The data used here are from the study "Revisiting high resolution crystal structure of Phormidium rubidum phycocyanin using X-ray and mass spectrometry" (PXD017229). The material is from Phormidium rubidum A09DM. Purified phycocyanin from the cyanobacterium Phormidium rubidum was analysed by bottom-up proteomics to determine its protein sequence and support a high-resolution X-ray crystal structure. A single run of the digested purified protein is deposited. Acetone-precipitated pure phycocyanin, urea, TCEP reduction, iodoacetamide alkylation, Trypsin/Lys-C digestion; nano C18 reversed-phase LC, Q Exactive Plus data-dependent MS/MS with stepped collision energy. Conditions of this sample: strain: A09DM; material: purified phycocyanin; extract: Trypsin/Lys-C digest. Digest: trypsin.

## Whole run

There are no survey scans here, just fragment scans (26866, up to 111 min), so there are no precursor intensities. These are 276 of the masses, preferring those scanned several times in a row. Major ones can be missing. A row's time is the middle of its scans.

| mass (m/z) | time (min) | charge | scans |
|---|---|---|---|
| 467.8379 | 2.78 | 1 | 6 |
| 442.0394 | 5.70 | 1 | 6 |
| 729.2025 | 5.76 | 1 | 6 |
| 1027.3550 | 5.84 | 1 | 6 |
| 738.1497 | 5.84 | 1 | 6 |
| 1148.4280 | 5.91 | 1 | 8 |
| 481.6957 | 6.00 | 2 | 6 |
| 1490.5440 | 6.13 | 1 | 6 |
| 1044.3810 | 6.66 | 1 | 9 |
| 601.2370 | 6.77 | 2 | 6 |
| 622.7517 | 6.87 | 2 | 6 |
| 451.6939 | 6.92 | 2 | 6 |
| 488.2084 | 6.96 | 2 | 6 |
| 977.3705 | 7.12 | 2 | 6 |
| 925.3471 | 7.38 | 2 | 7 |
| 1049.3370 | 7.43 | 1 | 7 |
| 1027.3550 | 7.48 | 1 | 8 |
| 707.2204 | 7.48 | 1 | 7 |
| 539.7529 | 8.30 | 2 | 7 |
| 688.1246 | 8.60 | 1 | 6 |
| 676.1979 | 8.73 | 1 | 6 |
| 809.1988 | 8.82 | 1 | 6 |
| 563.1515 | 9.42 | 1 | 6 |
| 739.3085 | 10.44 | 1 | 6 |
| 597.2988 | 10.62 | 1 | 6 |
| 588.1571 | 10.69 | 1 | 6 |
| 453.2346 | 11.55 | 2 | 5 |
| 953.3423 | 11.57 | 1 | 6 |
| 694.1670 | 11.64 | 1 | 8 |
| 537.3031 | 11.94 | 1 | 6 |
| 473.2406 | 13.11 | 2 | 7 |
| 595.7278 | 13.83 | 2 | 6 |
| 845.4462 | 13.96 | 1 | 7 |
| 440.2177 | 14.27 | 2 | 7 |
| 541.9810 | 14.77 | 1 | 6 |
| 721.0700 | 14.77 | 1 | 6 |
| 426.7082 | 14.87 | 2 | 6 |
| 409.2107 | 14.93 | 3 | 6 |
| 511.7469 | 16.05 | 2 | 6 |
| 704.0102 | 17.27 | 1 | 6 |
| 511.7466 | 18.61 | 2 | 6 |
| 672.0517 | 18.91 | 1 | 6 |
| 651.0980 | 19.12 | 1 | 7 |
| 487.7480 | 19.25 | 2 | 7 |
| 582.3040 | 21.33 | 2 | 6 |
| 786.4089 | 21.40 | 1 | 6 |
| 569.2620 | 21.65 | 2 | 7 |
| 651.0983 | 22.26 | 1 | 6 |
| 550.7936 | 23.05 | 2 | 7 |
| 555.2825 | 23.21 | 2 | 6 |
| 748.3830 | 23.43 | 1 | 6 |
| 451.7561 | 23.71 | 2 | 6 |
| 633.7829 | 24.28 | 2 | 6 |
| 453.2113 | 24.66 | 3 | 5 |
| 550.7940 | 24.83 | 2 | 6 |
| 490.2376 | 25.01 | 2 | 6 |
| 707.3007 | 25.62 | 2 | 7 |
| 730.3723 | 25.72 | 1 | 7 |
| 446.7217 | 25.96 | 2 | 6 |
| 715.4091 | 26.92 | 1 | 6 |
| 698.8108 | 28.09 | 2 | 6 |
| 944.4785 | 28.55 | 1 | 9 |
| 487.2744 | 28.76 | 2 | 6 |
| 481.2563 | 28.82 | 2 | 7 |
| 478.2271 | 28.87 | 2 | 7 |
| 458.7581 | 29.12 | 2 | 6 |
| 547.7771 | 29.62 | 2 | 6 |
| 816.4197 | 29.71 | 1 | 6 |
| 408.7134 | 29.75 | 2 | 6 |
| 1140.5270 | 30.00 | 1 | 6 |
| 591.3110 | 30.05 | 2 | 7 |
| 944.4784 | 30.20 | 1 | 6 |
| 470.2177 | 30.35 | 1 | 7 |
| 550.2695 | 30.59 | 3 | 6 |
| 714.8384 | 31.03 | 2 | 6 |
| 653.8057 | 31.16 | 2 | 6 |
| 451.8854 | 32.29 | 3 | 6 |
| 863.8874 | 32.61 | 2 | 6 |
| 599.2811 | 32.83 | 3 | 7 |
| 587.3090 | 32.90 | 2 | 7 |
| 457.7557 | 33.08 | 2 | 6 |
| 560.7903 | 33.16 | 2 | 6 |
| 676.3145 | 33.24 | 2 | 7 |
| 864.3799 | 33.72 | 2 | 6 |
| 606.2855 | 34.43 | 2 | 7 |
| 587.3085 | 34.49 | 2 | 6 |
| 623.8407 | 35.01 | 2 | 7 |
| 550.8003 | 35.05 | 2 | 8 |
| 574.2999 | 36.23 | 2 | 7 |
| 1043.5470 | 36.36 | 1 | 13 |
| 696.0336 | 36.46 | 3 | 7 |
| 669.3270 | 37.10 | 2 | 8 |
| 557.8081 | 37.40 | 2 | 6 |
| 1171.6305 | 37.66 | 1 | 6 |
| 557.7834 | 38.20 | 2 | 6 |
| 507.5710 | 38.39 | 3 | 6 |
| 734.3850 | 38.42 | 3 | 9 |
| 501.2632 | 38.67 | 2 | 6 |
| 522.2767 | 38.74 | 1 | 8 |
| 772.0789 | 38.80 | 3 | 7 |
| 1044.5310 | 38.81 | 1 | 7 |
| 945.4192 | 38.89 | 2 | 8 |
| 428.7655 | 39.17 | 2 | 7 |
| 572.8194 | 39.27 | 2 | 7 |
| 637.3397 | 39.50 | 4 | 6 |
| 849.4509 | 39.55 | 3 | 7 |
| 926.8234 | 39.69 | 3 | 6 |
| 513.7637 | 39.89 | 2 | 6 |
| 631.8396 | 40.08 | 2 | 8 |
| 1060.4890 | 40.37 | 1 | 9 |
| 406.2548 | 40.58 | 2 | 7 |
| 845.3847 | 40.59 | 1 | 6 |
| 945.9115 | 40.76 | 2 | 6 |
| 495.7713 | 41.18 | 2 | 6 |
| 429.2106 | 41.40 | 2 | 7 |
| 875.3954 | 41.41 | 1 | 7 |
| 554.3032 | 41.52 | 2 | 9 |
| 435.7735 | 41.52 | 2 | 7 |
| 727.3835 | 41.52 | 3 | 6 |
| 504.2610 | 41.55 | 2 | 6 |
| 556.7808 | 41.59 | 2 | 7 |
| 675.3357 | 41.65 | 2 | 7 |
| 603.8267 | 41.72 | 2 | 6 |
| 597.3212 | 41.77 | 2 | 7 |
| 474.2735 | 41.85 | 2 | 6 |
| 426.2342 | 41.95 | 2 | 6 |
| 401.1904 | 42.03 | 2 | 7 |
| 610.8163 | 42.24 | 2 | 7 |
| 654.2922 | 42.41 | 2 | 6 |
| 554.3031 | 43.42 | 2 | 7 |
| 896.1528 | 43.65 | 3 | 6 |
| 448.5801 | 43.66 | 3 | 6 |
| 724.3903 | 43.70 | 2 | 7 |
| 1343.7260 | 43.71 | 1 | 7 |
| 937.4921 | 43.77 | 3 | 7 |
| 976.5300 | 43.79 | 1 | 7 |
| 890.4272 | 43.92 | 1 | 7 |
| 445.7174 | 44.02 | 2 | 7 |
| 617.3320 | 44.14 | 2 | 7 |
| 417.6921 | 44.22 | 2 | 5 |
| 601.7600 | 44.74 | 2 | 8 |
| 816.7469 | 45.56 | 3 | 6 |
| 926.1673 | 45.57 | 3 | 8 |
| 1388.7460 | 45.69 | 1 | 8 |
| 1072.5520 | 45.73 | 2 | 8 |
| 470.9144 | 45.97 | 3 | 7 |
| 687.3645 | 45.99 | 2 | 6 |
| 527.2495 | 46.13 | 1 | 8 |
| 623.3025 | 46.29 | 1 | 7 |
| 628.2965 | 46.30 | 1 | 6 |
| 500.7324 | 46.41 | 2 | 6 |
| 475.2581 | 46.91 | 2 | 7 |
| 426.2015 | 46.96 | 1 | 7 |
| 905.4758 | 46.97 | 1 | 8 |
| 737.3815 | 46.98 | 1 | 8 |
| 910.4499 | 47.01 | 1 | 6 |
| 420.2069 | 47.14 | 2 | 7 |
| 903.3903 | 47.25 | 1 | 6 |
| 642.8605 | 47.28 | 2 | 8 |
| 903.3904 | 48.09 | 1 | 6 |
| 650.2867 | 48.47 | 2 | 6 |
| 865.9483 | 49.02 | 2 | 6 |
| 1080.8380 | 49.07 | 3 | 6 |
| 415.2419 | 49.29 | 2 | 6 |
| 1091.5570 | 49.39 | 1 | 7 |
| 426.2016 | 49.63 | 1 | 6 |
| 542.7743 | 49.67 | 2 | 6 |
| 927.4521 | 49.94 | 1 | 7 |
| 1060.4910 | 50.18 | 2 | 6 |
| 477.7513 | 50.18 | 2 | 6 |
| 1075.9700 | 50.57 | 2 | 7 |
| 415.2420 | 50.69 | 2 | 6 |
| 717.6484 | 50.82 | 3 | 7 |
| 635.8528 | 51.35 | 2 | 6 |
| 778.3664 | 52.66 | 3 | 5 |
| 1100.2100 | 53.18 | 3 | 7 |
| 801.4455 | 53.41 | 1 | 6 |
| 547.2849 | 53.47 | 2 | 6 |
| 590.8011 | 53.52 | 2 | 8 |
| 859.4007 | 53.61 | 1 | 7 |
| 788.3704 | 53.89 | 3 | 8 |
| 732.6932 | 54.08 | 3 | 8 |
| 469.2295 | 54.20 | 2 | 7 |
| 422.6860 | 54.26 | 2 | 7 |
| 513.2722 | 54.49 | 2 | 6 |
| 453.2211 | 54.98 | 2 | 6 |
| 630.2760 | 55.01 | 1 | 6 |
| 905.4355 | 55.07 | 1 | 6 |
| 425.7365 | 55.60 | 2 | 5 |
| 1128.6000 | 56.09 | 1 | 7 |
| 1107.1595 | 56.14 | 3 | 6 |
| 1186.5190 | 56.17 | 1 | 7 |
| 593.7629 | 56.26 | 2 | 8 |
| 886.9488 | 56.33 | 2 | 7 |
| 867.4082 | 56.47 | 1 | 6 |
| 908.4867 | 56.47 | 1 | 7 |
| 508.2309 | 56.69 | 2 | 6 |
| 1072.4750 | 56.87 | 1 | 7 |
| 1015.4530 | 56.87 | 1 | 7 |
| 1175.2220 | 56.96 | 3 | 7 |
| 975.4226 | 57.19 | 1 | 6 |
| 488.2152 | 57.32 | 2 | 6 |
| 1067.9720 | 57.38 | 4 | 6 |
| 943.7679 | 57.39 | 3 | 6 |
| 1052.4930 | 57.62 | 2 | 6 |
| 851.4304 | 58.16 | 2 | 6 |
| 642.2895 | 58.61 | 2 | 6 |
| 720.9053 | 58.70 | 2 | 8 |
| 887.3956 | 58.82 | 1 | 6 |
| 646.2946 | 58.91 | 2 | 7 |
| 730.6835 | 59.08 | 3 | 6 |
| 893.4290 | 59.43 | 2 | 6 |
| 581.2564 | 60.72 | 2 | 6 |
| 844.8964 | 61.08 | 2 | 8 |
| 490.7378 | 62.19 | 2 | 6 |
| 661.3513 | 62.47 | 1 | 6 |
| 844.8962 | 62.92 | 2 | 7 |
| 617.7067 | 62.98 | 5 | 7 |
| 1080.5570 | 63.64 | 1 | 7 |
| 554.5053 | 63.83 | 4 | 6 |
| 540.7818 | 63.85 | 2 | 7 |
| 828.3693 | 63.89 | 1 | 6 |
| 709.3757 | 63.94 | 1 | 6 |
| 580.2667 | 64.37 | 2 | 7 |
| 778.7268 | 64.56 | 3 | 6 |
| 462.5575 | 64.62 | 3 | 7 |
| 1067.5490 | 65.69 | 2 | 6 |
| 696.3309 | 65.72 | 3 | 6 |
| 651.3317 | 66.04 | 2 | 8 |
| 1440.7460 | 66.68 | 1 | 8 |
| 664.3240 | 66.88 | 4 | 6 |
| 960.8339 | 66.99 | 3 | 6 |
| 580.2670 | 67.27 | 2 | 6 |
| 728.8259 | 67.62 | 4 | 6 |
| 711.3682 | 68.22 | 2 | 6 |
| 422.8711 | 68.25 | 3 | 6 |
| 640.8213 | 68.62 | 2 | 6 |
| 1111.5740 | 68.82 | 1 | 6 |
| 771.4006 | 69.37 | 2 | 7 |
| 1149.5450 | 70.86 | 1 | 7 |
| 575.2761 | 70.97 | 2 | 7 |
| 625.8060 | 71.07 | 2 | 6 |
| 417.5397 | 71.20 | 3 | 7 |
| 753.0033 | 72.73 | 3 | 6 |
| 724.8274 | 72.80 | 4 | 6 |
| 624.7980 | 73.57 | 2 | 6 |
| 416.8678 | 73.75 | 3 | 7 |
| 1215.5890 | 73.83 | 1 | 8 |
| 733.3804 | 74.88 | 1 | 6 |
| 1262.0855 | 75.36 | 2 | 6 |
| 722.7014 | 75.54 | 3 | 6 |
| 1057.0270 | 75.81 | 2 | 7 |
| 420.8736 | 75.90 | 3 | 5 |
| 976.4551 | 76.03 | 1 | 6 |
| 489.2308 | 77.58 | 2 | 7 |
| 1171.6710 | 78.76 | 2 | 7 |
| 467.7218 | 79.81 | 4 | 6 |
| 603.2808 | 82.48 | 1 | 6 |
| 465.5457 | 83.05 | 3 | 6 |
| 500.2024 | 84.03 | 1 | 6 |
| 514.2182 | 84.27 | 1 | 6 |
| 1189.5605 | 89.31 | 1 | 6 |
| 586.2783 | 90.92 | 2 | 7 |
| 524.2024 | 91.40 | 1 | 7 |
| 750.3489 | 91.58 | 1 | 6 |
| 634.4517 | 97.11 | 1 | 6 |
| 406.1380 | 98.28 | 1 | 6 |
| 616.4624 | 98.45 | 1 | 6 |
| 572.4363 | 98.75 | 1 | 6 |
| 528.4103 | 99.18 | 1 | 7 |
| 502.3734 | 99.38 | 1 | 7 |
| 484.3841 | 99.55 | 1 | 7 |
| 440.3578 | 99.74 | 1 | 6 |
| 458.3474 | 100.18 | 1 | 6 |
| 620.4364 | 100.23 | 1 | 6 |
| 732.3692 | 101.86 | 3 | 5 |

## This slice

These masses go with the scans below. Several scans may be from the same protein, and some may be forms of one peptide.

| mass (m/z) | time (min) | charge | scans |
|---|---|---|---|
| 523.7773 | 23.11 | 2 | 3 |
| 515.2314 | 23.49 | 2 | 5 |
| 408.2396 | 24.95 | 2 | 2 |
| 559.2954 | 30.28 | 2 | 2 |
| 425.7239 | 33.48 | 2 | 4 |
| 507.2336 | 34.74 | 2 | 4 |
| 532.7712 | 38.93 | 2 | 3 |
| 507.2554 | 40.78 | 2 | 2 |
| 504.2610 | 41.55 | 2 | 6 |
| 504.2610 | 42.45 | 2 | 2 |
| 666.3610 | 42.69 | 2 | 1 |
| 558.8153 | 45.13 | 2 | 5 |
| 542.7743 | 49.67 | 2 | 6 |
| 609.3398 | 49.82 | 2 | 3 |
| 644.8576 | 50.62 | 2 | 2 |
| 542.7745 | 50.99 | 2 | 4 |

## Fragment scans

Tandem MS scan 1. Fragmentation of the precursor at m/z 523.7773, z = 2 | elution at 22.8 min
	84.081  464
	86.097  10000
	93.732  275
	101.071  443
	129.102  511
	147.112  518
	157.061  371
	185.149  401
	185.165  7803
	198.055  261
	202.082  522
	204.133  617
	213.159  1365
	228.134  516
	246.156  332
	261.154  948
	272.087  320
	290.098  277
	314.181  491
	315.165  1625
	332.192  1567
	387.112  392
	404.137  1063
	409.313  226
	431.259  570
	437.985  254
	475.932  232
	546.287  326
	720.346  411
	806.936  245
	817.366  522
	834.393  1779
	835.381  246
Peaks accounted for:
y1+ 147.11
y2+ 204.13
y3+ 332.19
y4+ 431.26
y5+ 546.29
y7+ 720.35
y8+ 834.39
b2+ 213.16
y1-H2O+ 129.10
y3-H2O+ 314.18
y3-NH3+ 315.17
y8-NH3+ 817.37
a2+ 185.17
int(NS) 202.08
int(IN) 228.13
int(SSD-H2O) 272.09
int(SSD) 290.10
int(NSSD) 404.14
K-NH3 immonium 84.08
L/I immonium 86.10
Q immonium 101.07
Candidate sequences: {"VINSSDVQGK": 0.99}
From: Allophycocyanin (apcB, A0A078K4M9, Phormidium rubidum)

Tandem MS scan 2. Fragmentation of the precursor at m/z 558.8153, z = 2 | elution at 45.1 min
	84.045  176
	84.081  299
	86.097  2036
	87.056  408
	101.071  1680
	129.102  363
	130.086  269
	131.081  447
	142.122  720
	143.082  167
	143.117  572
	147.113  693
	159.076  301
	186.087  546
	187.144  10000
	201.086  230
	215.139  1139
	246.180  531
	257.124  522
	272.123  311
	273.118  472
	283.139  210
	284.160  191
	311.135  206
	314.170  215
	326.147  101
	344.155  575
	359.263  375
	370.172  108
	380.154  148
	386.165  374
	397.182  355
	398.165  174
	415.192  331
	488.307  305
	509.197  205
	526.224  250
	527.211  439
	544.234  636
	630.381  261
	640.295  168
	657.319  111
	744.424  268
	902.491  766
Peaks accounted for:
y1+ 147.11
y2+ 246.18
y3+ 359.26
y4+ 488.31
y6+ 630.38
y7+ 744.42
y9+ 902.49
b2+ 215.14
y1-H2O+ 129.10
y1-NH3+ 130.09
b3-H2O+ 284.16
a2+ 187.14
int(SA-CO) 131.08
int(AA) 143.08
int(SA) 159.08
int(AN) 186.09
int(AE) 201.09
int(ANA) 257.12
int(AAE) 272.12
int(SAN) 273.12
int(AEI) 314.17
int(SANA) 344.16
int(NAAE) 386.17
E-H2O immonium 84.05
K-NH3 immonium 84.08
L/I immonium 86.10
N immonium 87.06
Candidate sequences: {"TISANAAEIVK": 0.99}
From: Allophycocyanin (apcB, A0A078K4M9, Phormidium rubidum)

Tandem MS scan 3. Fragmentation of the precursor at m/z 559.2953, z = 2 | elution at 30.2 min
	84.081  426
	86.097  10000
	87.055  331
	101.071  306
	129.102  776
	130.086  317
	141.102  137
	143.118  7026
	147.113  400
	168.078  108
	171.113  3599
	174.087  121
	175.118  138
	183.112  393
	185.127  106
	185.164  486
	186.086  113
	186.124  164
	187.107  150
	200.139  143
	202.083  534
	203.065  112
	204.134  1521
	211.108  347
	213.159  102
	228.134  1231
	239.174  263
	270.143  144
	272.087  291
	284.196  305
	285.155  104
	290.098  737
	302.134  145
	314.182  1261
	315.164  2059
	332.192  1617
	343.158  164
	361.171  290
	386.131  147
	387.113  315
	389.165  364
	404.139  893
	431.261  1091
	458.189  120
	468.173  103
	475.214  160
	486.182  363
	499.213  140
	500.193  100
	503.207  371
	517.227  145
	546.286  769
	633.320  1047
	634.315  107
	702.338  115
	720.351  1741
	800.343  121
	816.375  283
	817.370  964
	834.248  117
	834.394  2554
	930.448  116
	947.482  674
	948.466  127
Relative to scan 1, this peptide measures about 71.04 Da heavier. Recurring here: that scan's y1+, y2+, y3+, y4+, y5+, y7+ and y8+. Moved by the same mass: that scan's b2+ to 284.20 (b3+ here).
Peaks accounted for:
y1+ 147.11
y2+ 204.13
y3+ 332.19
y4+ 431.26
y5+ 546.29
y6+ 633.32
y7+ 720.35
y8+ 834.39
y9+ 947.48
b2+ 171.11
b3+ 284.20
y1-H2O+ 129.10
y1-NH3+ 130.09
y2-H2O+ 186.12
y2-NH3+ 187.11
y3-H2O+ 314.18
y3-NH3+ 315.16
y7-H2O+ 702.34
y8-NH3+ 817.37
y9-NH3+ 930.45
a2+ 143.12
int(NS-CO) 174.09
int(VI-CO) 185.16
int(QG) 186.09
int(IN-CO) 200.14
int(NS) 202.08
int(SD) 203.07
int(VI) 213.16
int(IN) 228.13
int(SSD-H2O) 272.09
int(VQG) 285.16
int(SSD) 290.10
int(SDV) 302.13
int(DVQ) 343.16
int(SSDV) 389.17
int(NSSD) 404.14
K-NH3 immonium 84.08
L/I immonium 86.10
N immonium 87.06
Q immonium 101.07
Candidate sequences: {"AVINSSDVQGK": 0.99}
From: Allophycocyanin (apcB, A0A078K4M9, Phormidium rubidum)

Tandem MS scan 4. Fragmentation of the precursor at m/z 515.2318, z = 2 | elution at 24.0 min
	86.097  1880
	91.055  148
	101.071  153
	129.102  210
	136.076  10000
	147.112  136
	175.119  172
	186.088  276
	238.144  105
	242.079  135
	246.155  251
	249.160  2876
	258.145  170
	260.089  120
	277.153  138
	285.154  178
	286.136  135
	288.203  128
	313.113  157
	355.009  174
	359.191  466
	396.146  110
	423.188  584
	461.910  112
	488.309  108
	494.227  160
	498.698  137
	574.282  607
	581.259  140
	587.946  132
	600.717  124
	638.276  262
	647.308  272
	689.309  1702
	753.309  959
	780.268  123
Peaks accounted for:
y1+ 147.11
y3+ 423.19
y4+ 494.23
y5+ 581.26
y6+ 638.28
y7+ 753.31
b2+ 277.15
y1-H2O+ 129.10
y2-H2O+ 258.15
y3-CH4SO+ 359.19
y6-CH4SO+ 574.28
y7-CH4SO+ 689.31
a2+ 249.16
int(DGS) 260.09
int(LDG) 286.14
L/I immonium 86.10
Y immonium 136.08
Candidate sequences: {"YLDGSAM[+15.9949]EK": 0.85, "something else": 0.15}
From: Allophycocyanin (apcB, A0A078K4M9, Phormidium rubidum)

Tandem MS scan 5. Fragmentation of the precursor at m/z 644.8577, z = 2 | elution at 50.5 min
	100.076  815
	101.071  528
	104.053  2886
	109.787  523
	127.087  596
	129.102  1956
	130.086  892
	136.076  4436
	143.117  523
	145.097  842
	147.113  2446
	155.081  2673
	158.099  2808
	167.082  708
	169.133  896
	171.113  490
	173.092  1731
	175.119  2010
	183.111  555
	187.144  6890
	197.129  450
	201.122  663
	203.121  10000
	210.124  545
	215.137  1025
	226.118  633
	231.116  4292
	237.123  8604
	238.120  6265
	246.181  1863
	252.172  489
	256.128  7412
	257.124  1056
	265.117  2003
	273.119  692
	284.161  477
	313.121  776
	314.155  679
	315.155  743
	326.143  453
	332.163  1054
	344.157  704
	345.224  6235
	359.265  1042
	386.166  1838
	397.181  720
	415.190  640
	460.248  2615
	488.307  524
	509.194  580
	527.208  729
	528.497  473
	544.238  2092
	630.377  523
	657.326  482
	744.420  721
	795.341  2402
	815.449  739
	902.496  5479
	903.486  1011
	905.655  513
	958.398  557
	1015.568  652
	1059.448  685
Relative to scan 2, the neutral mass is about 172.08 Da heavier. Shared peaks include scan 2's y1+, y2+, y3+, y4+, y6+, y7+ and y9+.
Peaks accounted for:
y1+ 147.11
y2+ 246.18
y3+ 359.27
y4+ 488.31
y6+ 630.38
y7+ 744.42
y8+ 815.45
y9+ 902.50
y10+ 1015.57
b2+ 173.09
y1-H2O+ 129.10
y1-NH3+ 130.09
b2-H2O+ 155.08
b3-H2O+ 256.13
a2+ 145.10
int(ANA) 257.12
int(SAN) 273.12
int(SANA) 344.16
int(NAAE) 386.17
Candidate sequences: {"ATTISANAAEIVK": 0.99}
From: Allophycocyanin (apcB, A0A078K4M9, Phormidium rubidum)

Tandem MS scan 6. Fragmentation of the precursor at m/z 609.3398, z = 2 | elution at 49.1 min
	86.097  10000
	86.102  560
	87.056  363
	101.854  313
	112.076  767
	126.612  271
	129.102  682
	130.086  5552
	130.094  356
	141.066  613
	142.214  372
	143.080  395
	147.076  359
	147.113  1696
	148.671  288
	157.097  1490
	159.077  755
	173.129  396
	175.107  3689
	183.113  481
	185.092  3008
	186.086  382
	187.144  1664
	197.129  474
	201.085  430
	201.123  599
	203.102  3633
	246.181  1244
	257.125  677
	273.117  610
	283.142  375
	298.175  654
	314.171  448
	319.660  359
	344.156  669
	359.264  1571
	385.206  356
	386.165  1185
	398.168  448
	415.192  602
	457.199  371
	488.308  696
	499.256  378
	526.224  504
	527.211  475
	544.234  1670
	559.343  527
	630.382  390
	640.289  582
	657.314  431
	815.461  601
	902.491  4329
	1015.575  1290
Compared with scan 5, the neutral mass is about 71.04 Da lighter. Shared peaks include scan 5's y1+, y2+, y3+, y4+, y6+, y8+, y9+ and y10+.
Peaks accounted for:
y1+ 147.11
y2+ 246.18
y3+ 359.26
y4+ 488.31
y5+ 559.34
y6+ 630.38
y8+ 815.46
y9+ 902.49
y10+ 1015.58
b2+ 203.10
y1-H2O+ 129.10
y1-NH3+ 130.09
b2-H2O+ 185.09
b3-H2O+ 298.18
b4-H2O+ 385.21
a2+ 175.11
int(SA-H2O) 141.07
int(AA) 143.08
int(SA) 159.08
int(IS-CO) 173.13
int(IS-H2O) 183.11
int(AN) 186.09
int(AE) 201.09
int(IS) 201.12
int(ANA) 257.13
int(SAN) 273.12
int(AEI) 314.17
int(SANA) 344.16
int(NAAE) 386.17
L/I immonium 86.10
N immonium 87.06
Candidate sequences: {"TTISANAAEIVK": 0.99}
From: Allophycocyanin (apcB, A0A078K4M9, Phormidium rubidum)

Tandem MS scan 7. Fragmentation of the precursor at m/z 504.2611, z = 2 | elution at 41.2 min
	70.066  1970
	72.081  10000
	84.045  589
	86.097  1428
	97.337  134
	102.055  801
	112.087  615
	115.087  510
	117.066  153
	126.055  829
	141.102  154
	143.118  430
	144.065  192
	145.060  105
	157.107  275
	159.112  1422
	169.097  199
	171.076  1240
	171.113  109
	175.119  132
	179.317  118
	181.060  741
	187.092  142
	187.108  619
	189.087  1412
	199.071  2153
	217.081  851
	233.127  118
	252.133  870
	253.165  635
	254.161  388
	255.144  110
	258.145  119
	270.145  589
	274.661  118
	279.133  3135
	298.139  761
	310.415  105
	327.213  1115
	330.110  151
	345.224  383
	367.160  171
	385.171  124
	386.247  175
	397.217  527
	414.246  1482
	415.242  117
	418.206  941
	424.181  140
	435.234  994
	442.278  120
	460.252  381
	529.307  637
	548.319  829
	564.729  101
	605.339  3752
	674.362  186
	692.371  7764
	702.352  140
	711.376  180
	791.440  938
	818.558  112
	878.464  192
Peaks accounted for:
y2+ 279.13
y3+ 435.23
y4+ 548.32
y4++ 274.66
y5+ 605.34
y6+ 692.37
y7+ 791.44
y8+ 878.46
b2+ 217.08
y3-NH3+ 418.21
y6-H2O+ 674.36
b2-H2O+ 199.07
b3-H2O+ 298.14
b4-H2O+ 385.17
b7-H2O+ 711.38
a1+ 102.06
a2+ 189.09
int(SG-CO) 117.07
int(GI-CO) 143.12
int(SG) 145.06
int(SV-CO) 159.11
int(SV-H2O) 169.10
int(GI) 171.11
int(SV) 187.11
int(RP) 254.16
int(SGI) 258.15
int(GIR) 327.21
int(SGIR) 414.25
P immonium 70.07
V immonium 72.08
E-H2O immonium 84.05
L/I immonium 86.10
R-NH3 immonium 112.09
Candidate sequences: {"ESVSGIRPY": 0.99}
From: Carboxysome shell protein CcmK (ccmK, A0A1U7J5S4, Phormidium tenue)

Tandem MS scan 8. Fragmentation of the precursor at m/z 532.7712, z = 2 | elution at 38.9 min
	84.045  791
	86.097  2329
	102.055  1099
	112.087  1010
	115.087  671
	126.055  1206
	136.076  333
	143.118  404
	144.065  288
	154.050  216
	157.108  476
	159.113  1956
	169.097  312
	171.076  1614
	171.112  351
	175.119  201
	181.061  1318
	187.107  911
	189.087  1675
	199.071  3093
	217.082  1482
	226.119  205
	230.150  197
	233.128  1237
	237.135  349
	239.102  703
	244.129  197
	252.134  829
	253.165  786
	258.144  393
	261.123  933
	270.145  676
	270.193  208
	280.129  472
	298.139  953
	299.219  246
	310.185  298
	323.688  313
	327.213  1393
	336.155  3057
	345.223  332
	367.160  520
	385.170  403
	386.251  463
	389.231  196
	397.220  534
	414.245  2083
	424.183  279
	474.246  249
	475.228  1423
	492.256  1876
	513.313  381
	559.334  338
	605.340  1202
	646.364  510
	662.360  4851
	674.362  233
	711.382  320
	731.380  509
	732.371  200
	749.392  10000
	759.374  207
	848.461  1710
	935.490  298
Compared with scan 7, the neutral mass is about 57.02 Da heavier. Shared peaks include scan 7's b2+. Shifted by that mass: that scan's y2+ to 336.16 (y3+ here), y3+ to 492.26 (y4+ here), y4+ to 605.34 (y5+ here), y5+ to 662.36 (y6+ here), y6+ to 749.39 (y7+ here).
Peaks accounted for:
y2+ 239.10
y3+ 336.16
y4+ 492.26
y5+ 605.34
y6+ 662.36
y7+ 749.39
y8+ 848.46
y9+ 935.49
b2+ 217.08
y4-H2O+ 474.25
y4-NH3+ 475.23
y7-H2O+ 731.38
y7-NH3+ 732.37
b2-H2O+ 199.07
b3-H2O+ 298.14
b4-H2O+ 385.17
b7-H2O+ 711.38
a1+ 102.06
a2+ 189.09
int(GI-CO) 143.12
int(SV-CO) 159.11
int(SV-H2O) 169.10
int(GI) 171.11
int(SV) 187.11
int(VSG-H2O) 226.12
int(PY-CO) 233.13
int(VSG) 244.13
int(SGI) 258.14
int(PY) 261.12
int(IR) 270.19
int(GIR) 327.21
int(SGIR) 414.25
E-H2O immonium 84.05
L/I immonium 86.10
R-NH3 immonium 112.09
Y immonium 136.08
Candidate sequences: {"ESVSGIRPYG": 0.99}
From: Carboxysome shell protein CcmK (ccmK, A0A1U7J5S4, Phormidium tenue)

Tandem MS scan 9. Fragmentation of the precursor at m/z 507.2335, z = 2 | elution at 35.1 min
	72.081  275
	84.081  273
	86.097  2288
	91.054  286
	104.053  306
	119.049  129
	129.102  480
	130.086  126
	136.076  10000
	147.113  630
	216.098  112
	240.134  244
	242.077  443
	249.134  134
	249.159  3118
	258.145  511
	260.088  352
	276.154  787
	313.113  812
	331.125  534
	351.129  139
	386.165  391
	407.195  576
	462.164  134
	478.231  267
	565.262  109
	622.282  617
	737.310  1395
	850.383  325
Against scan 4, this peptide measures about 16.00 Da lighter. Shared peaks include that scan's y1+. Shifted by that mass: that scan's y3+ to 407.20, y4+ to 478.23, y5+ to 565.26, y6+ to 622.28, y7+ to 737.31.
Peaks accounted for:
y1+ 147.11
y2+ 276.15
y3+ 407.20
y4+ 478.23
y5+ 565.26
y6+ 622.28
y7+ 737.31
y1-H2O+ 129.10
y1-NH3+ 130.09
y2-H2O+ 258.15
a2+ 249.16
int(GSA) 216.10
int(DGS-H2O) 242.08
int(DGS) 260.09
int(DGSA) 331.13
K-NH3 immonium 84.08
L/I immonium 86.10
M immonium 104.05
Y immonium 136.08
Candidate sequences: {"YLDGSAMEK": 0.99}
From: Allophycocyanin (apcB, A0A078K4M9, Phormidium rubidum)

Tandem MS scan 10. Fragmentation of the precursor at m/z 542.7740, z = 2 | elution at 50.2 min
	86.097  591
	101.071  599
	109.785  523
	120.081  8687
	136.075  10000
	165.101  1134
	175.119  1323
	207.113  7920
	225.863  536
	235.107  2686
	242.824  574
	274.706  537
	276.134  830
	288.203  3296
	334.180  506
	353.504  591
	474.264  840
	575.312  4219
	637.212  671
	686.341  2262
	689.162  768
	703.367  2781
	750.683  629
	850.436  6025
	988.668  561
Peaks accounted for:
y1+ 175.12
y2+ 288.20
y4+ 474.26
y5+ 575.31
y6+ 703.37
y7+ 850.44
b2+ 235.11
y6-NH3+ 686.34
a2+ 207.11
int(FQ) 276.13
L/I immonium 86.10
Q immonium 101.07
F immonium 120.08
Y immonium 136.08
Candidate sequences: {"AYFQTGELR": 0.99}
From: a variant or close relative of Allophycocyanin (apcB, A0A078K4M9, Phormidium rubidum)

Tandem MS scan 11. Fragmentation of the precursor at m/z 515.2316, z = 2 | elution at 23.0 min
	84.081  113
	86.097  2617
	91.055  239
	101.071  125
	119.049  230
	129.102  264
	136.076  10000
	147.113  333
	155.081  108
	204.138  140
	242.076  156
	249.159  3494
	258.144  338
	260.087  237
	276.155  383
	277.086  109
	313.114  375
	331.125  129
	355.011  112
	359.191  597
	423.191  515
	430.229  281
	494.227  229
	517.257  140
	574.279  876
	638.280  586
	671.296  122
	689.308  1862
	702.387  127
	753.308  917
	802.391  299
Same precursor as scan 4. Recurring here: scan 4's y1+, y3+, y4+, y6+ and y7+.
Peaks accounted for:
y1+ 147.11
y2+ 276.16
y3+ 423.19
y4+ 494.23
y6+ 638.28
y7+ 753.31
y1-H2O+ 129.10
y2-H2O+ 258.14
y3-CH4SO+ 359.19
y4-CH4SO+ 430.23
y5-CH4SO+ 517.26
y6-CH4SO+ 574.28
y7-CH4SO+ 689.31
y8-CH4SO+ 802.39
a2+ 249.16
int(DGS-H2O) 242.08
int(DGS) 260.09
int(M[+15.9949]E) 277.09
int(DGSA) 331.13
K-NH3 immonium 84.08
L/I immonium 86.10
Y immonium 136.08
Candidate sequences: {"YLDGSAM[+15.9949]EK": 0.99}
From: Allophycocyanin (apcB, A0A078K4M9, Phormidium rubidum)

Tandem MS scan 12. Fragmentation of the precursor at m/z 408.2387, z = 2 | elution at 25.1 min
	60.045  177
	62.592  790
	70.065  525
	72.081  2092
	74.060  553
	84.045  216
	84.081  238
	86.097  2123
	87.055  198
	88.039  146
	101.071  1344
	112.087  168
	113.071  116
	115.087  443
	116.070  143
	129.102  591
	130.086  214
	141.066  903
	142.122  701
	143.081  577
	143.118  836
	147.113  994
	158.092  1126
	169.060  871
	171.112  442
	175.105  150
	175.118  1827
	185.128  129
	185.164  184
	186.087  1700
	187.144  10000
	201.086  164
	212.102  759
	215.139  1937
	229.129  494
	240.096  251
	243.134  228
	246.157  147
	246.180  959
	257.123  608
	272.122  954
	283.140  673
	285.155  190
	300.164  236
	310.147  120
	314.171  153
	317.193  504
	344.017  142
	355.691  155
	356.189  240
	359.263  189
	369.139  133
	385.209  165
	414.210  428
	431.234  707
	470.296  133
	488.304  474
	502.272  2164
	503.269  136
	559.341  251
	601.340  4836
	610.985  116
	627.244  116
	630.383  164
Against scan 2, this peptide measures about 301.15 Da lighter. Shared peaks include that scan's y1+, y2+, y3+, y4+ and y6+.
Peaks accounted for:
y1+ 147.11
y2+ 246.18
y3+ 359.26
y4+ 488.30
y5+ 559.34
y6+ 630.38
b2+ 186.09
b3+ 257.12
y1-H2O+ 129.10
y1-NH3+ 130.09
y4-H2O+ 470.30
b2-NH3+ 169.06
b3-NH3+ 240.10
b4-H2O+ 310.15
a2+ 158.09
a3+ 229.13
int(AAE) 272.12
int(AEI) 314.17
int(AAEI) 385.21
V immonium 72.08
E-H2O immonium 84.05
K-NH3 immonium 84.08
L/I immonium 86.10
N immonium 87.06
Candidate sequences: {"ANAAEIVK": 0.90}
From: Allophycocyanin (apcB, A0A078K4M9, Phormidium rubidum)

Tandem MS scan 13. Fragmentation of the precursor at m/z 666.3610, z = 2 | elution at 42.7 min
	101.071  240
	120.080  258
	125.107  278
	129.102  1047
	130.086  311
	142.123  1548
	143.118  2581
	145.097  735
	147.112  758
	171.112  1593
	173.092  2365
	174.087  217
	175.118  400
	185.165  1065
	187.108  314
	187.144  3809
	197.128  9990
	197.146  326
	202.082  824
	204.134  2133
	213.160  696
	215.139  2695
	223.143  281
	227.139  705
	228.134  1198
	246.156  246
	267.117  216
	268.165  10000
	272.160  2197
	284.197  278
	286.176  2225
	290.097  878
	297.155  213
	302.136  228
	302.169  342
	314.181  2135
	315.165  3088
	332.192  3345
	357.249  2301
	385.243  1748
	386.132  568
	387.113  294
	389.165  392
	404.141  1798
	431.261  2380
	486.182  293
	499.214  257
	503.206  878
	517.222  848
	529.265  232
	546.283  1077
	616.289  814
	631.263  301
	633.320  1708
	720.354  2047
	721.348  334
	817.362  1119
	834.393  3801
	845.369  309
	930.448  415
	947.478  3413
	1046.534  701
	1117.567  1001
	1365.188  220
Relative to scan 3, the neutral mass is about 214.13 Da heavier. The peaks in common include that scan's y2+, y3+, y4+, y5+, y6+, y7+, y8+ and y9+. Moved by the same mass: scan 3's b2+ to 385.24 (b4+ here).
Peaks accounted for:
y1+ 147.11
y2+ 204.13
y3+ 332.19
y4+ 431.26
y5+ 546.28
y6+ 633.32
y7+ 720.35
y8+ 834.39
y9+ 947.48
b2+ 215.14
b3+ 286.18
b4+ 385.24
y1-H2O+ 129.10
y1-NH3+ 130.09
y2-NH3+ 187.11
y3-H2O+ 314.18
y3-NH3+ 315.17
y5-NH3+ 529.27
y6-NH3+ 616.29
y8-NH3+ 817.36
y9-NH3+ 930.45
b2-H2O+ 197.13
b3-H2O+ 268.17
a2+ 187.14
a4+ 357.25
int(AV-CO) 143.12
int(TA-CO) 145.10
int(AV) 171.11
int(TA) 173.09
int(NS-CO) 174.09
int(VI-CO) 185.17
int(NS) 202.08
int(VI) 213.16
int(IN) 228.13
int(TAV) 272.16
int(AVI) 284.20
int(SSD) 290.10
int(SDV) 302.14
int(SSDV) 389.17
int(NSSD) 404.14
Q immonium 101.07
Candidate sequences: {"ITAVINSSDVQGK": 0.99}
From: Allophycocyanin (apcB, A0A078K4M9, Phormidium rubidum)

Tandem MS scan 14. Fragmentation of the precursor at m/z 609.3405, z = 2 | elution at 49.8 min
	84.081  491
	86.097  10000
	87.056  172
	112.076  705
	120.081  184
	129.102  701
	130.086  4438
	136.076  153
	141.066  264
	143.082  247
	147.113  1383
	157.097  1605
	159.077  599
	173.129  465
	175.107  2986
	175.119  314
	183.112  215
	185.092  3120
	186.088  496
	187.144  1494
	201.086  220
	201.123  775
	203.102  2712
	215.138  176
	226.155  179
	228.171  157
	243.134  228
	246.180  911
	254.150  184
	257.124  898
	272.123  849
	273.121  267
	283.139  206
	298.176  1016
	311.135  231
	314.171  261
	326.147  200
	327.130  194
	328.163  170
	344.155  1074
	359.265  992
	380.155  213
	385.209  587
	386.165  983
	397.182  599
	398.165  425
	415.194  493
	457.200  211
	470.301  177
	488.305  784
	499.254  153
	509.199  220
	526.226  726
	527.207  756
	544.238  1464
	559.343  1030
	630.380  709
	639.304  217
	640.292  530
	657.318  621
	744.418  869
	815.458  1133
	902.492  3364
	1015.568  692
The same precursor as scan 6. Recurring here: scan 6's y2+, y3+, y4+, y5+, y6+, y8+, y9+ and y10+.
Peaks accounted for:
y1+ 147.11
y2+ 246.18
y3+ 359.27
y4+ 488.31
y5+ 559.34
y6+ 630.38
y7+ 744.42
y8+ 815.46
y9+ 902.49
y10+ 1015.57
b2+ 203.10
y1-H2O+ 129.10
y1-NH3+ 130.09
y2-H2O+ 228.17
y4-H2O+ 470.30
b2-H2O+ 185.09
b3-H2O+ 298.18
b4-H2O+ 385.21
a2+ 175.11
int(SA-H2O) 141.07
int(AA) 143.08
int(SA) 159.08
int(IS-CO) 173.13
int(IS-H2O) 183.11
int(AN) 186.09
int(TI-CO) 187.14
int(AE) 201.09
int(IS) 201.12
int(TI) 215.14
int(EI) 243.13
int(ANA) 257.12
int(AAE) 272.12
int(SAN) 273.12
int(AEI) 314.17
int(ANAA) 328.16
int(SANA) 344.16
int(NAAE) 386.17
K-NH3 immonium 84.08
L/I immonium 86.10
N immonium 87.06
Candidate sequences: {"TTISANAAEIVK": 0.99}
From: Allophycocyanin (apcB, A0A078K4M9, Phormidium rubidum)

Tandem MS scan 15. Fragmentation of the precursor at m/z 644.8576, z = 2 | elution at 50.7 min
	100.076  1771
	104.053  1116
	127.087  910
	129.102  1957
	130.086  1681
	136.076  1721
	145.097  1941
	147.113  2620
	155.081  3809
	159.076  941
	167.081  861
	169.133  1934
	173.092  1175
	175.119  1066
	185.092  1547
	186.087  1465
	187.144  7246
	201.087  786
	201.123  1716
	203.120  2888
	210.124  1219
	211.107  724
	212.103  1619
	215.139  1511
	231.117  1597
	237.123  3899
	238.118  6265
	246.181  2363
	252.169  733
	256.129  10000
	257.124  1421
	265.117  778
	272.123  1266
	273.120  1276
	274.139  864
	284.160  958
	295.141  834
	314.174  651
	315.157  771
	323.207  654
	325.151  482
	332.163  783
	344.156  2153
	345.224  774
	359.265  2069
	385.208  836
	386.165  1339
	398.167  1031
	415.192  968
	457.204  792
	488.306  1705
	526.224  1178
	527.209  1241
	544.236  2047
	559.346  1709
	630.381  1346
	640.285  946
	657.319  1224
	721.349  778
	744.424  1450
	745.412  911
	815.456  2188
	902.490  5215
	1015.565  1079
Same precursor as scan 5 and at about the same time. The peaks in common include that scan's y1+, y2+, y3+, y4+, y6+, y7+, y8+ and y9+.
Peaks accounted for:
y1+ 147.11
y2+ 246.18
y3+ 359.27
y4+ 488.31
y5+ 559.35
y6+ 630.38
y7+ 744.42
y8+ 815.46
y9+ 902.49
b2+ 173.09
b3+ 274.14
y1-H2O+ 129.10
y1-NH3+ 130.09
b2-H2O+ 155.08
b3-H2O+ 256.13
a2+ 145.10
int(ANA) 257.12
int(AAE) 272.12
int(SAN) 273.12
int(SANA) 344.16
int(AAEI) 385.21
int(NAAE) 386.17
Candidate sequences: {"ATTISANAAEIVK": 0.99}
From: Allophycocyanin (apcB, A0A078K4M9, Phormidium rubidum)

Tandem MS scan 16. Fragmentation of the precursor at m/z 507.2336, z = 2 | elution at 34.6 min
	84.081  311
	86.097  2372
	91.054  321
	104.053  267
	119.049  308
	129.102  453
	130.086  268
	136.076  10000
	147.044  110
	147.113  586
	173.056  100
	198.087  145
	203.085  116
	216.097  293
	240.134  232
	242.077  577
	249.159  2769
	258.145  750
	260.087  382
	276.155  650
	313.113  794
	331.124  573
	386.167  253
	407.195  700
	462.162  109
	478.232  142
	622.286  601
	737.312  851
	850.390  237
The same precursor as scan 9 and at about the same time. Recurring here: scan 9's y1+, y2+, y3+, y4+, y6+ and y7+.
Peaks accounted for:
y1+ 147.11
y2+ 276.16
y3+ 407.20
y4+ 478.23
y6+ 622.29
y7+ 737.31
y8+ 850.39
y1-H2O+ 129.10
y1-NH3+ 130.09
y2-H2O+ 258.15
a2+ 249.16
int(DG) 173.06
int(GSA-H2O) 198.09
int(AM) 203.09
int(GSA) 216.10
int(DGS-H2O) 242.08
int(DGS) 260.09
int(DGSA) 331.12
K-NH3 immonium 84.08
L/I immonium 86.10
M immonium 104.05
Y immonium 136.08
Candidate sequences: {"YLDGSAMEK": 0.99}
From: Allophycocyanin (apcB, A0A078K4M9, Phormidium rubidum)

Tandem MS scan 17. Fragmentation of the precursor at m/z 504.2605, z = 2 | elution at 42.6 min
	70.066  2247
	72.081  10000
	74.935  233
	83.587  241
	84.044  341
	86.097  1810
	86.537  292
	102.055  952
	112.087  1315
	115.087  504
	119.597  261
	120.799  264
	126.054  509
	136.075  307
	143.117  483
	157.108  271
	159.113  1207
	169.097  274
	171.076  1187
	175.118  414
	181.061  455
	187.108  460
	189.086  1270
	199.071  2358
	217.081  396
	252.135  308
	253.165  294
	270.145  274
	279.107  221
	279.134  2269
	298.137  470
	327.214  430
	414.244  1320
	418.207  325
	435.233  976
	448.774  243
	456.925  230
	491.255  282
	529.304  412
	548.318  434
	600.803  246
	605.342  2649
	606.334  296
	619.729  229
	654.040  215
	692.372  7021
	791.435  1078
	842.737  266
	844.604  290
The same precursor as scan 7. The peaks in common include scan 7's b2+, y2+, y3+, y4+, y5+, y6+ and y7+.
Peaks accounted for:
y2+ 279.13
y3+ 435.23
y4+ 548.32
y5+ 605.34
y6+ 692.37
y7+ 791.44
b2+ 217.08
y3-NH3+ 418.21
b2-H2O+ 199.07
b3-H2O+ 298.14
a1+ 102.06
a2+ 189.09
int(SV-CO) 159.11
int(SV-H2O) 169.10
int(SV) 187.11
int(GIR) 327.21
int(SGIR) 414.24
P immonium 70.07
V immonium 72.08
E-H2O immonium 84.04
L/I immonium 86.10
R-NH3 immonium 112.09
Y immonium 136.08
Candidate sequences: {"ESVSGIRPY": 0.99}
From: Carboxysome shell protein CcmK (ccmK, A0A1U7J5S4, Phormidium tenue)

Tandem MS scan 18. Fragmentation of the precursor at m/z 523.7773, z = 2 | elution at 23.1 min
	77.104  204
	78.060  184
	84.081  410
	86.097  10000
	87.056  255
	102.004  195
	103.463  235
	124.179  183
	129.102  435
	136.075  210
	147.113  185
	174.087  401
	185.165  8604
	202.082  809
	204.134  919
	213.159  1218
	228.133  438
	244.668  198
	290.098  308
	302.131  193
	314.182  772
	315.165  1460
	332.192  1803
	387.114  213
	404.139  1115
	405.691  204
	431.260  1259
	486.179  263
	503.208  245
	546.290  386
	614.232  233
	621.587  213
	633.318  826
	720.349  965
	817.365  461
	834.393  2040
Same precursor as scan 1 and at about the same time. Shared peaks include that scan's b2+, y1+, y2+, y3+, y4+, y5+, y7+ and y8+.
Peaks accounted for:
y1+ 147.11
y2+ 204.13
y3+ 332.19
y4+ 431.26
y5+ 546.29
y6+ 633.32
y7+ 720.35
y8+ 834.39
b2+ 213.16
y1-H2O+ 129.10
y3-H2O+ 314.18
y3-NH3+ 315.17
y8-NH3+ 817.37
a2+ 185.17
int(NS-CO) 174.09
int(NS) 202.08
int(IN) 228.13
int(SSD) 290.10
int(SDV) 302.13
int(NSSD) 404.14
K-NH3 immonium 84.08
L/I immonium 86.10
N immonium 87.06
Candidate sequences: {"VINSSDVQGK": 0.99}
From: Allophycocyanin (apcB, A0A078K4M9, Phormidium rubidum)

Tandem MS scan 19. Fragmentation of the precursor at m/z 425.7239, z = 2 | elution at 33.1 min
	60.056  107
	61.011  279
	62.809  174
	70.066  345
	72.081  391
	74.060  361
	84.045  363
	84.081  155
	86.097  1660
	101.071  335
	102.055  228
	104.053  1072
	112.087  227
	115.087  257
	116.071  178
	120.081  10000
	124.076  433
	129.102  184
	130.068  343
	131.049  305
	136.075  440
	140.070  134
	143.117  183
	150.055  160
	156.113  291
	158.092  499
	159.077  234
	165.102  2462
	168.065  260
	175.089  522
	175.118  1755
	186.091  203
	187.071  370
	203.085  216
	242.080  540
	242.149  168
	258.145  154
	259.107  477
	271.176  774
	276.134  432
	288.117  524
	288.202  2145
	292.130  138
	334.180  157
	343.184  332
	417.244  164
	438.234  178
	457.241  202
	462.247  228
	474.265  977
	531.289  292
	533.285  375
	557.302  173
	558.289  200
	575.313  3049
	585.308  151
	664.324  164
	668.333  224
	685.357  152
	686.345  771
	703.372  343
Relative to scan 10, the neutral mass is about 234.10 Da lighter. The peaks in common include scan 10's y1+, y2+, y4+, y5+ and y6+.
Peaks accounted for:
y1+ 175.12
y2+ 288.20
y3+ 417.24
y4+ 474.27
y5+ 575.31
y6+ 703.37
b2+ 276.13
y1-NH3+ 158.09
y2-NH3+ 271.18
y4-NH3+ 457.24
y5-H2O+ 557.30
y5-NH3+ 558.29
y6-H2O+ 685.36
y6-NH3+ 686.35
y6-H2O++ 343.18
b2-NH3+ 259.11
int(TG) 159.08
int(GE) 187.07
int(TGE) 288.12
T immonium 74.06
E-H2O immonium 84.05
L/I immonium 86.10
Q immonium 101.07
E immonium 102.06
R-NH3 immonium 112.09
F immonium 120.08
Candidate sequences: {"FQTGELR": 0.99}
From: a variant or close relative of Allophycocyanin (apcB, A0A078K4M9, Phormidium rubidum)

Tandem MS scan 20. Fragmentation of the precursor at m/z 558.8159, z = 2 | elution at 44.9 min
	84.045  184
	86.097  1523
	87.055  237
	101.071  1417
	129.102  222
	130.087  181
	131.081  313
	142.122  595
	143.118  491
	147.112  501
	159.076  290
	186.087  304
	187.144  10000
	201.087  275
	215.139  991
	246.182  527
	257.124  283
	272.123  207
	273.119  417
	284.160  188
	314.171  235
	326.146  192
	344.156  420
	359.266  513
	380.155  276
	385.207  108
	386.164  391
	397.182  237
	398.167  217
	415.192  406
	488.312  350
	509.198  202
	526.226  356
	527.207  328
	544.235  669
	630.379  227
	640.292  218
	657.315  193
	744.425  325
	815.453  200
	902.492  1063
The same precursor as scan 2 and at about the same time. The peaks in common include scan 2's b2+, y1+, y2+, y3+, y4+, y6+, y7+ and y9+.
Peaks accounted for:
y1+ 147.11
y2+ 246.18
y3+ 359.27
y4+ 488.31
y6+ 630.38
y7+ 744.43
y8+ 815.45
y9+ 902.49
b2+ 215.14
y1-H2O+ 129.10
y1-NH3+ 130.09
b3-H2O+ 284.16
a2+ 187.14
int(SA-CO) 131.08
int(SA) 159.08
int(AN) 186.09
int(AE) 201.09
int(ANA) 257.12
int(AAE) 272.12
int(SAN) 273.12
int(AEI) 314.17
int(SANA) 344.16
int(AAEI) 385.21
int(NAAE) 386.16
E-H2O immonium 84.05
L/I immonium 86.10
N immonium 87.06
Candidate sequences: {"TISANAAEIVK": 0.99}
From: Allophycocyanin (apcB, A0A078K4M9, Phormidium rubidum)

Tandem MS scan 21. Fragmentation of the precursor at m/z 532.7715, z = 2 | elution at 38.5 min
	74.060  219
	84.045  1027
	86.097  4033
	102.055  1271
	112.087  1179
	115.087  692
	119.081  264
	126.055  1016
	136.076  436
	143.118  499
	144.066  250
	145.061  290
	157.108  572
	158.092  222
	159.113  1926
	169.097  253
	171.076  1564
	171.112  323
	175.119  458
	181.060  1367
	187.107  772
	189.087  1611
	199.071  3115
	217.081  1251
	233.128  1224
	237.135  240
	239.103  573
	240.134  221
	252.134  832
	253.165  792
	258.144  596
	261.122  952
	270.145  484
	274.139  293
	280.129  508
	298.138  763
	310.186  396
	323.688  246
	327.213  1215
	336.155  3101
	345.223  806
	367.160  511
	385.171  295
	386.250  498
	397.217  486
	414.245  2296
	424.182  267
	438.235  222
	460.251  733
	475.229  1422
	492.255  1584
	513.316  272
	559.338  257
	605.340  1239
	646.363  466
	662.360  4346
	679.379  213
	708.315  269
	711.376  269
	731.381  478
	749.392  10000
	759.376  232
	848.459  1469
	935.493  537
Same precursor as scan 8 and at about the same time. The peaks in common include that scan's y2+, y3+, y4+, y5+, y6+, y7+, y8+ and y9+.
Peaks accounted for:
y2+ 239.10
y3+ 336.16
y4+ 492.26
y5+ 605.34
y6+ 662.36
y7+ 749.39
y8+ 848.46
y9+ 935.49
b2+ 217.08
y4-NH3+ 475.23
y7-H2O+ 731.38
b2-H2O+ 199.07
b3-H2O+ 298.14
b4-H2O+ 385.17
b7-H2O+ 711.38
a1+ 102.06
a2+ 189.09
int(GI-CO) 143.12
int(SG) 145.06
int(SV-CO) 159.11
int(SV-H2O) 169.10
int(GI) 171.11
int(SV) 187.11
int(PY-CO) 233.13
int(SGI-H2O) 240.13
int(SGI) 258.14
int(PY) 261.12
int(SVS) 274.14
int(GIR) 327.21
int(SGIR) 414.25
E-H2O immonium 84.05
L/I immonium 86.10
R-NH3 immonium 112.09
Y immonium 136.08
Candidate sequences: {"ESVSGIRPYG": 0.99}
From: Carboxysome shell protein CcmK (ccmK, A0A1U7J5S4, Phormidium tenue)

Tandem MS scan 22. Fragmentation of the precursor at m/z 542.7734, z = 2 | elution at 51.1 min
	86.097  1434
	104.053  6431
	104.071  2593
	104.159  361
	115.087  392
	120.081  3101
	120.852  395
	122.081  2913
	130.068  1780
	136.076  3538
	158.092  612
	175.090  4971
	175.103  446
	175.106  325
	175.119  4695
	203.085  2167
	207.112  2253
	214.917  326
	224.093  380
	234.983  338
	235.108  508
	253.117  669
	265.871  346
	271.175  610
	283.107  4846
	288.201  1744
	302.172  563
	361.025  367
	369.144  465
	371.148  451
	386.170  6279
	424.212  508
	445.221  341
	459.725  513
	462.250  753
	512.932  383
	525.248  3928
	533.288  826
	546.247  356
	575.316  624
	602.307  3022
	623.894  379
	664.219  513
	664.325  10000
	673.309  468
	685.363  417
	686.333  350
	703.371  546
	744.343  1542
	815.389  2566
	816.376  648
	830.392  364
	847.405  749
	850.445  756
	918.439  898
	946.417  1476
Same precursor as scan 10. Shared peaks include scan 10's b2+, y1+, y2+, y5+, y6+ and y7+.
Peaks accounted for:
y1+ 175.12
y2+ 288.20
y5+ 575.32
y6+ 703.37
y7+ 850.45
b2+ 235.11
y1-NH3+ 158.09
y2-NH3+ 271.18
y6-H2O+ 685.36
a2+ 207.11
L/I immonium 86.10
F immonium 120.08
Y immonium 136.08
Candidate sequences: {"AYFQTGELR": 0.80, "something else": 0.20}
From: a variant or close relative of Allophycocyanin (apcB, A0A078K4M9, Phormidium rubidum), if the peptide is right

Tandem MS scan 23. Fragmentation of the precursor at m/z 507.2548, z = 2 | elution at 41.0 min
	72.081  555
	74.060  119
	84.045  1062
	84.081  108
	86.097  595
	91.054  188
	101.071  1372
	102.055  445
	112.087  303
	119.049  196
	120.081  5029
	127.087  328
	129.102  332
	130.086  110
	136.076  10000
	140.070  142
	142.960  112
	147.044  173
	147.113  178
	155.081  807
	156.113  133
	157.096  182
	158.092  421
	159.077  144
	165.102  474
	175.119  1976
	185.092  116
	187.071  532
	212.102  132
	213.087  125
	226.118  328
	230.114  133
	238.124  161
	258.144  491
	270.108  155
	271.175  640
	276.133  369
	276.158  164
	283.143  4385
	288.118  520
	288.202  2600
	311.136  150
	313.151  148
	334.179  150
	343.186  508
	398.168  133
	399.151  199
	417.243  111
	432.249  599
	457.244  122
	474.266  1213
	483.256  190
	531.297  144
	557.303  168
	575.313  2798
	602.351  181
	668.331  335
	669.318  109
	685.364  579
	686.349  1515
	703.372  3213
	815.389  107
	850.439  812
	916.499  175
Against scan 10, the neutral mass is about 71.04 Da lighter. Shared peaks include that scan's y1+, y2+, y4+, y5+, y6+ and y7+.
Peaks accounted for:
y1+ 175.12
y2+ 288.20
y3+ 417.24
y4+ 474.27
y5+ 575.31
y6+ 703.37
y7+ 850.44
b2+ 311.14
y1-NH3+ 158.09
y2-NH3+ 271.18
y5-H2O+ 557.30
y6-H2O+ 685.36
y6-NH3+ 686.35
y6-H2O++ 343.19
a2+ 283.14
int(TG) 159.08
int(GE) 187.07
int(QT-H2O) 212.10
int(QT) 230.11
int(TGE-H2O) 270.11
int(FQ) 276.13
int(TGE) 288.12
T immonium 74.06
E-H2O immonium 84.05
L/I immonium 86.10
Q immonium 101.07
E immonium 102.06
R-NH3 immonium 112.09
F immonium 120.08
Y immonium 136.08
Candidate sequences: {"YFQTGELR": 0.99}
From: a variant or close relative of Allophycocyanin (apcB, A0A078K4M9, Phormidium rubidum)

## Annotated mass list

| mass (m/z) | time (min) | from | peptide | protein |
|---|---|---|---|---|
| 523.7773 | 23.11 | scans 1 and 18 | VINSSDVQGK | apcB |
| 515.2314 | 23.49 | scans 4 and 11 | YLDGSAM[+15.9949]EK | apcB |
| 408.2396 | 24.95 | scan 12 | ANAAEIVK | apcB |
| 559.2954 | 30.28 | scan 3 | AVINSSDVQGK | apcB |
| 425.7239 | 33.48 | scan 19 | FQTGELR | a variant or close relative of apcB |
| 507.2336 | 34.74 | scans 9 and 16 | YLDGSAMEK | apcB |
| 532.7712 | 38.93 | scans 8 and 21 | ESVSGIRPYG | ccmK |
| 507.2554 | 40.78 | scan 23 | YFQTGELR | a variant or close relative of apcB |
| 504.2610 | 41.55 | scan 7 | ESVSGIRPY | ccmK |
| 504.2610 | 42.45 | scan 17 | ESVSGIRPY | ccmK |
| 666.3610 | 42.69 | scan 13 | ITAVINSSDVQGK | apcB |
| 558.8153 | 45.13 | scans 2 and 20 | TISANAAEIVK | apcB |
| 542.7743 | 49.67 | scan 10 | AYFQTGELR | a variant or close relative of apcB |
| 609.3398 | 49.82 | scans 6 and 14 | TTISANAAEIVK | apcB |
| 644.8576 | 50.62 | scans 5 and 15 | ATTISANAAEIVK | apcB |
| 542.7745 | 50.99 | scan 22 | AYFQTGELR (uncertain) | a variant or close relative of apcB, if the peptide is right |

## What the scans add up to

- Scans 1, 2, 3, 4, 5, 6, 9, 10, 11, 12, 13, 14, 15, 16, 18, 19, 20 and 23: 11 peptides of Allophycocyanin (apcB, A0A078K4M9, Phormidium rubidum) or of its close relatives. Scan 22 may belong here too.
- Scans 7, 8, 17 and 21: 2 peptides of Carboxysome shell protein CcmK (ccmK, A0A1U7J5S4, Phormidium tenue). These scans cover residues 102-111 of its 112 residues.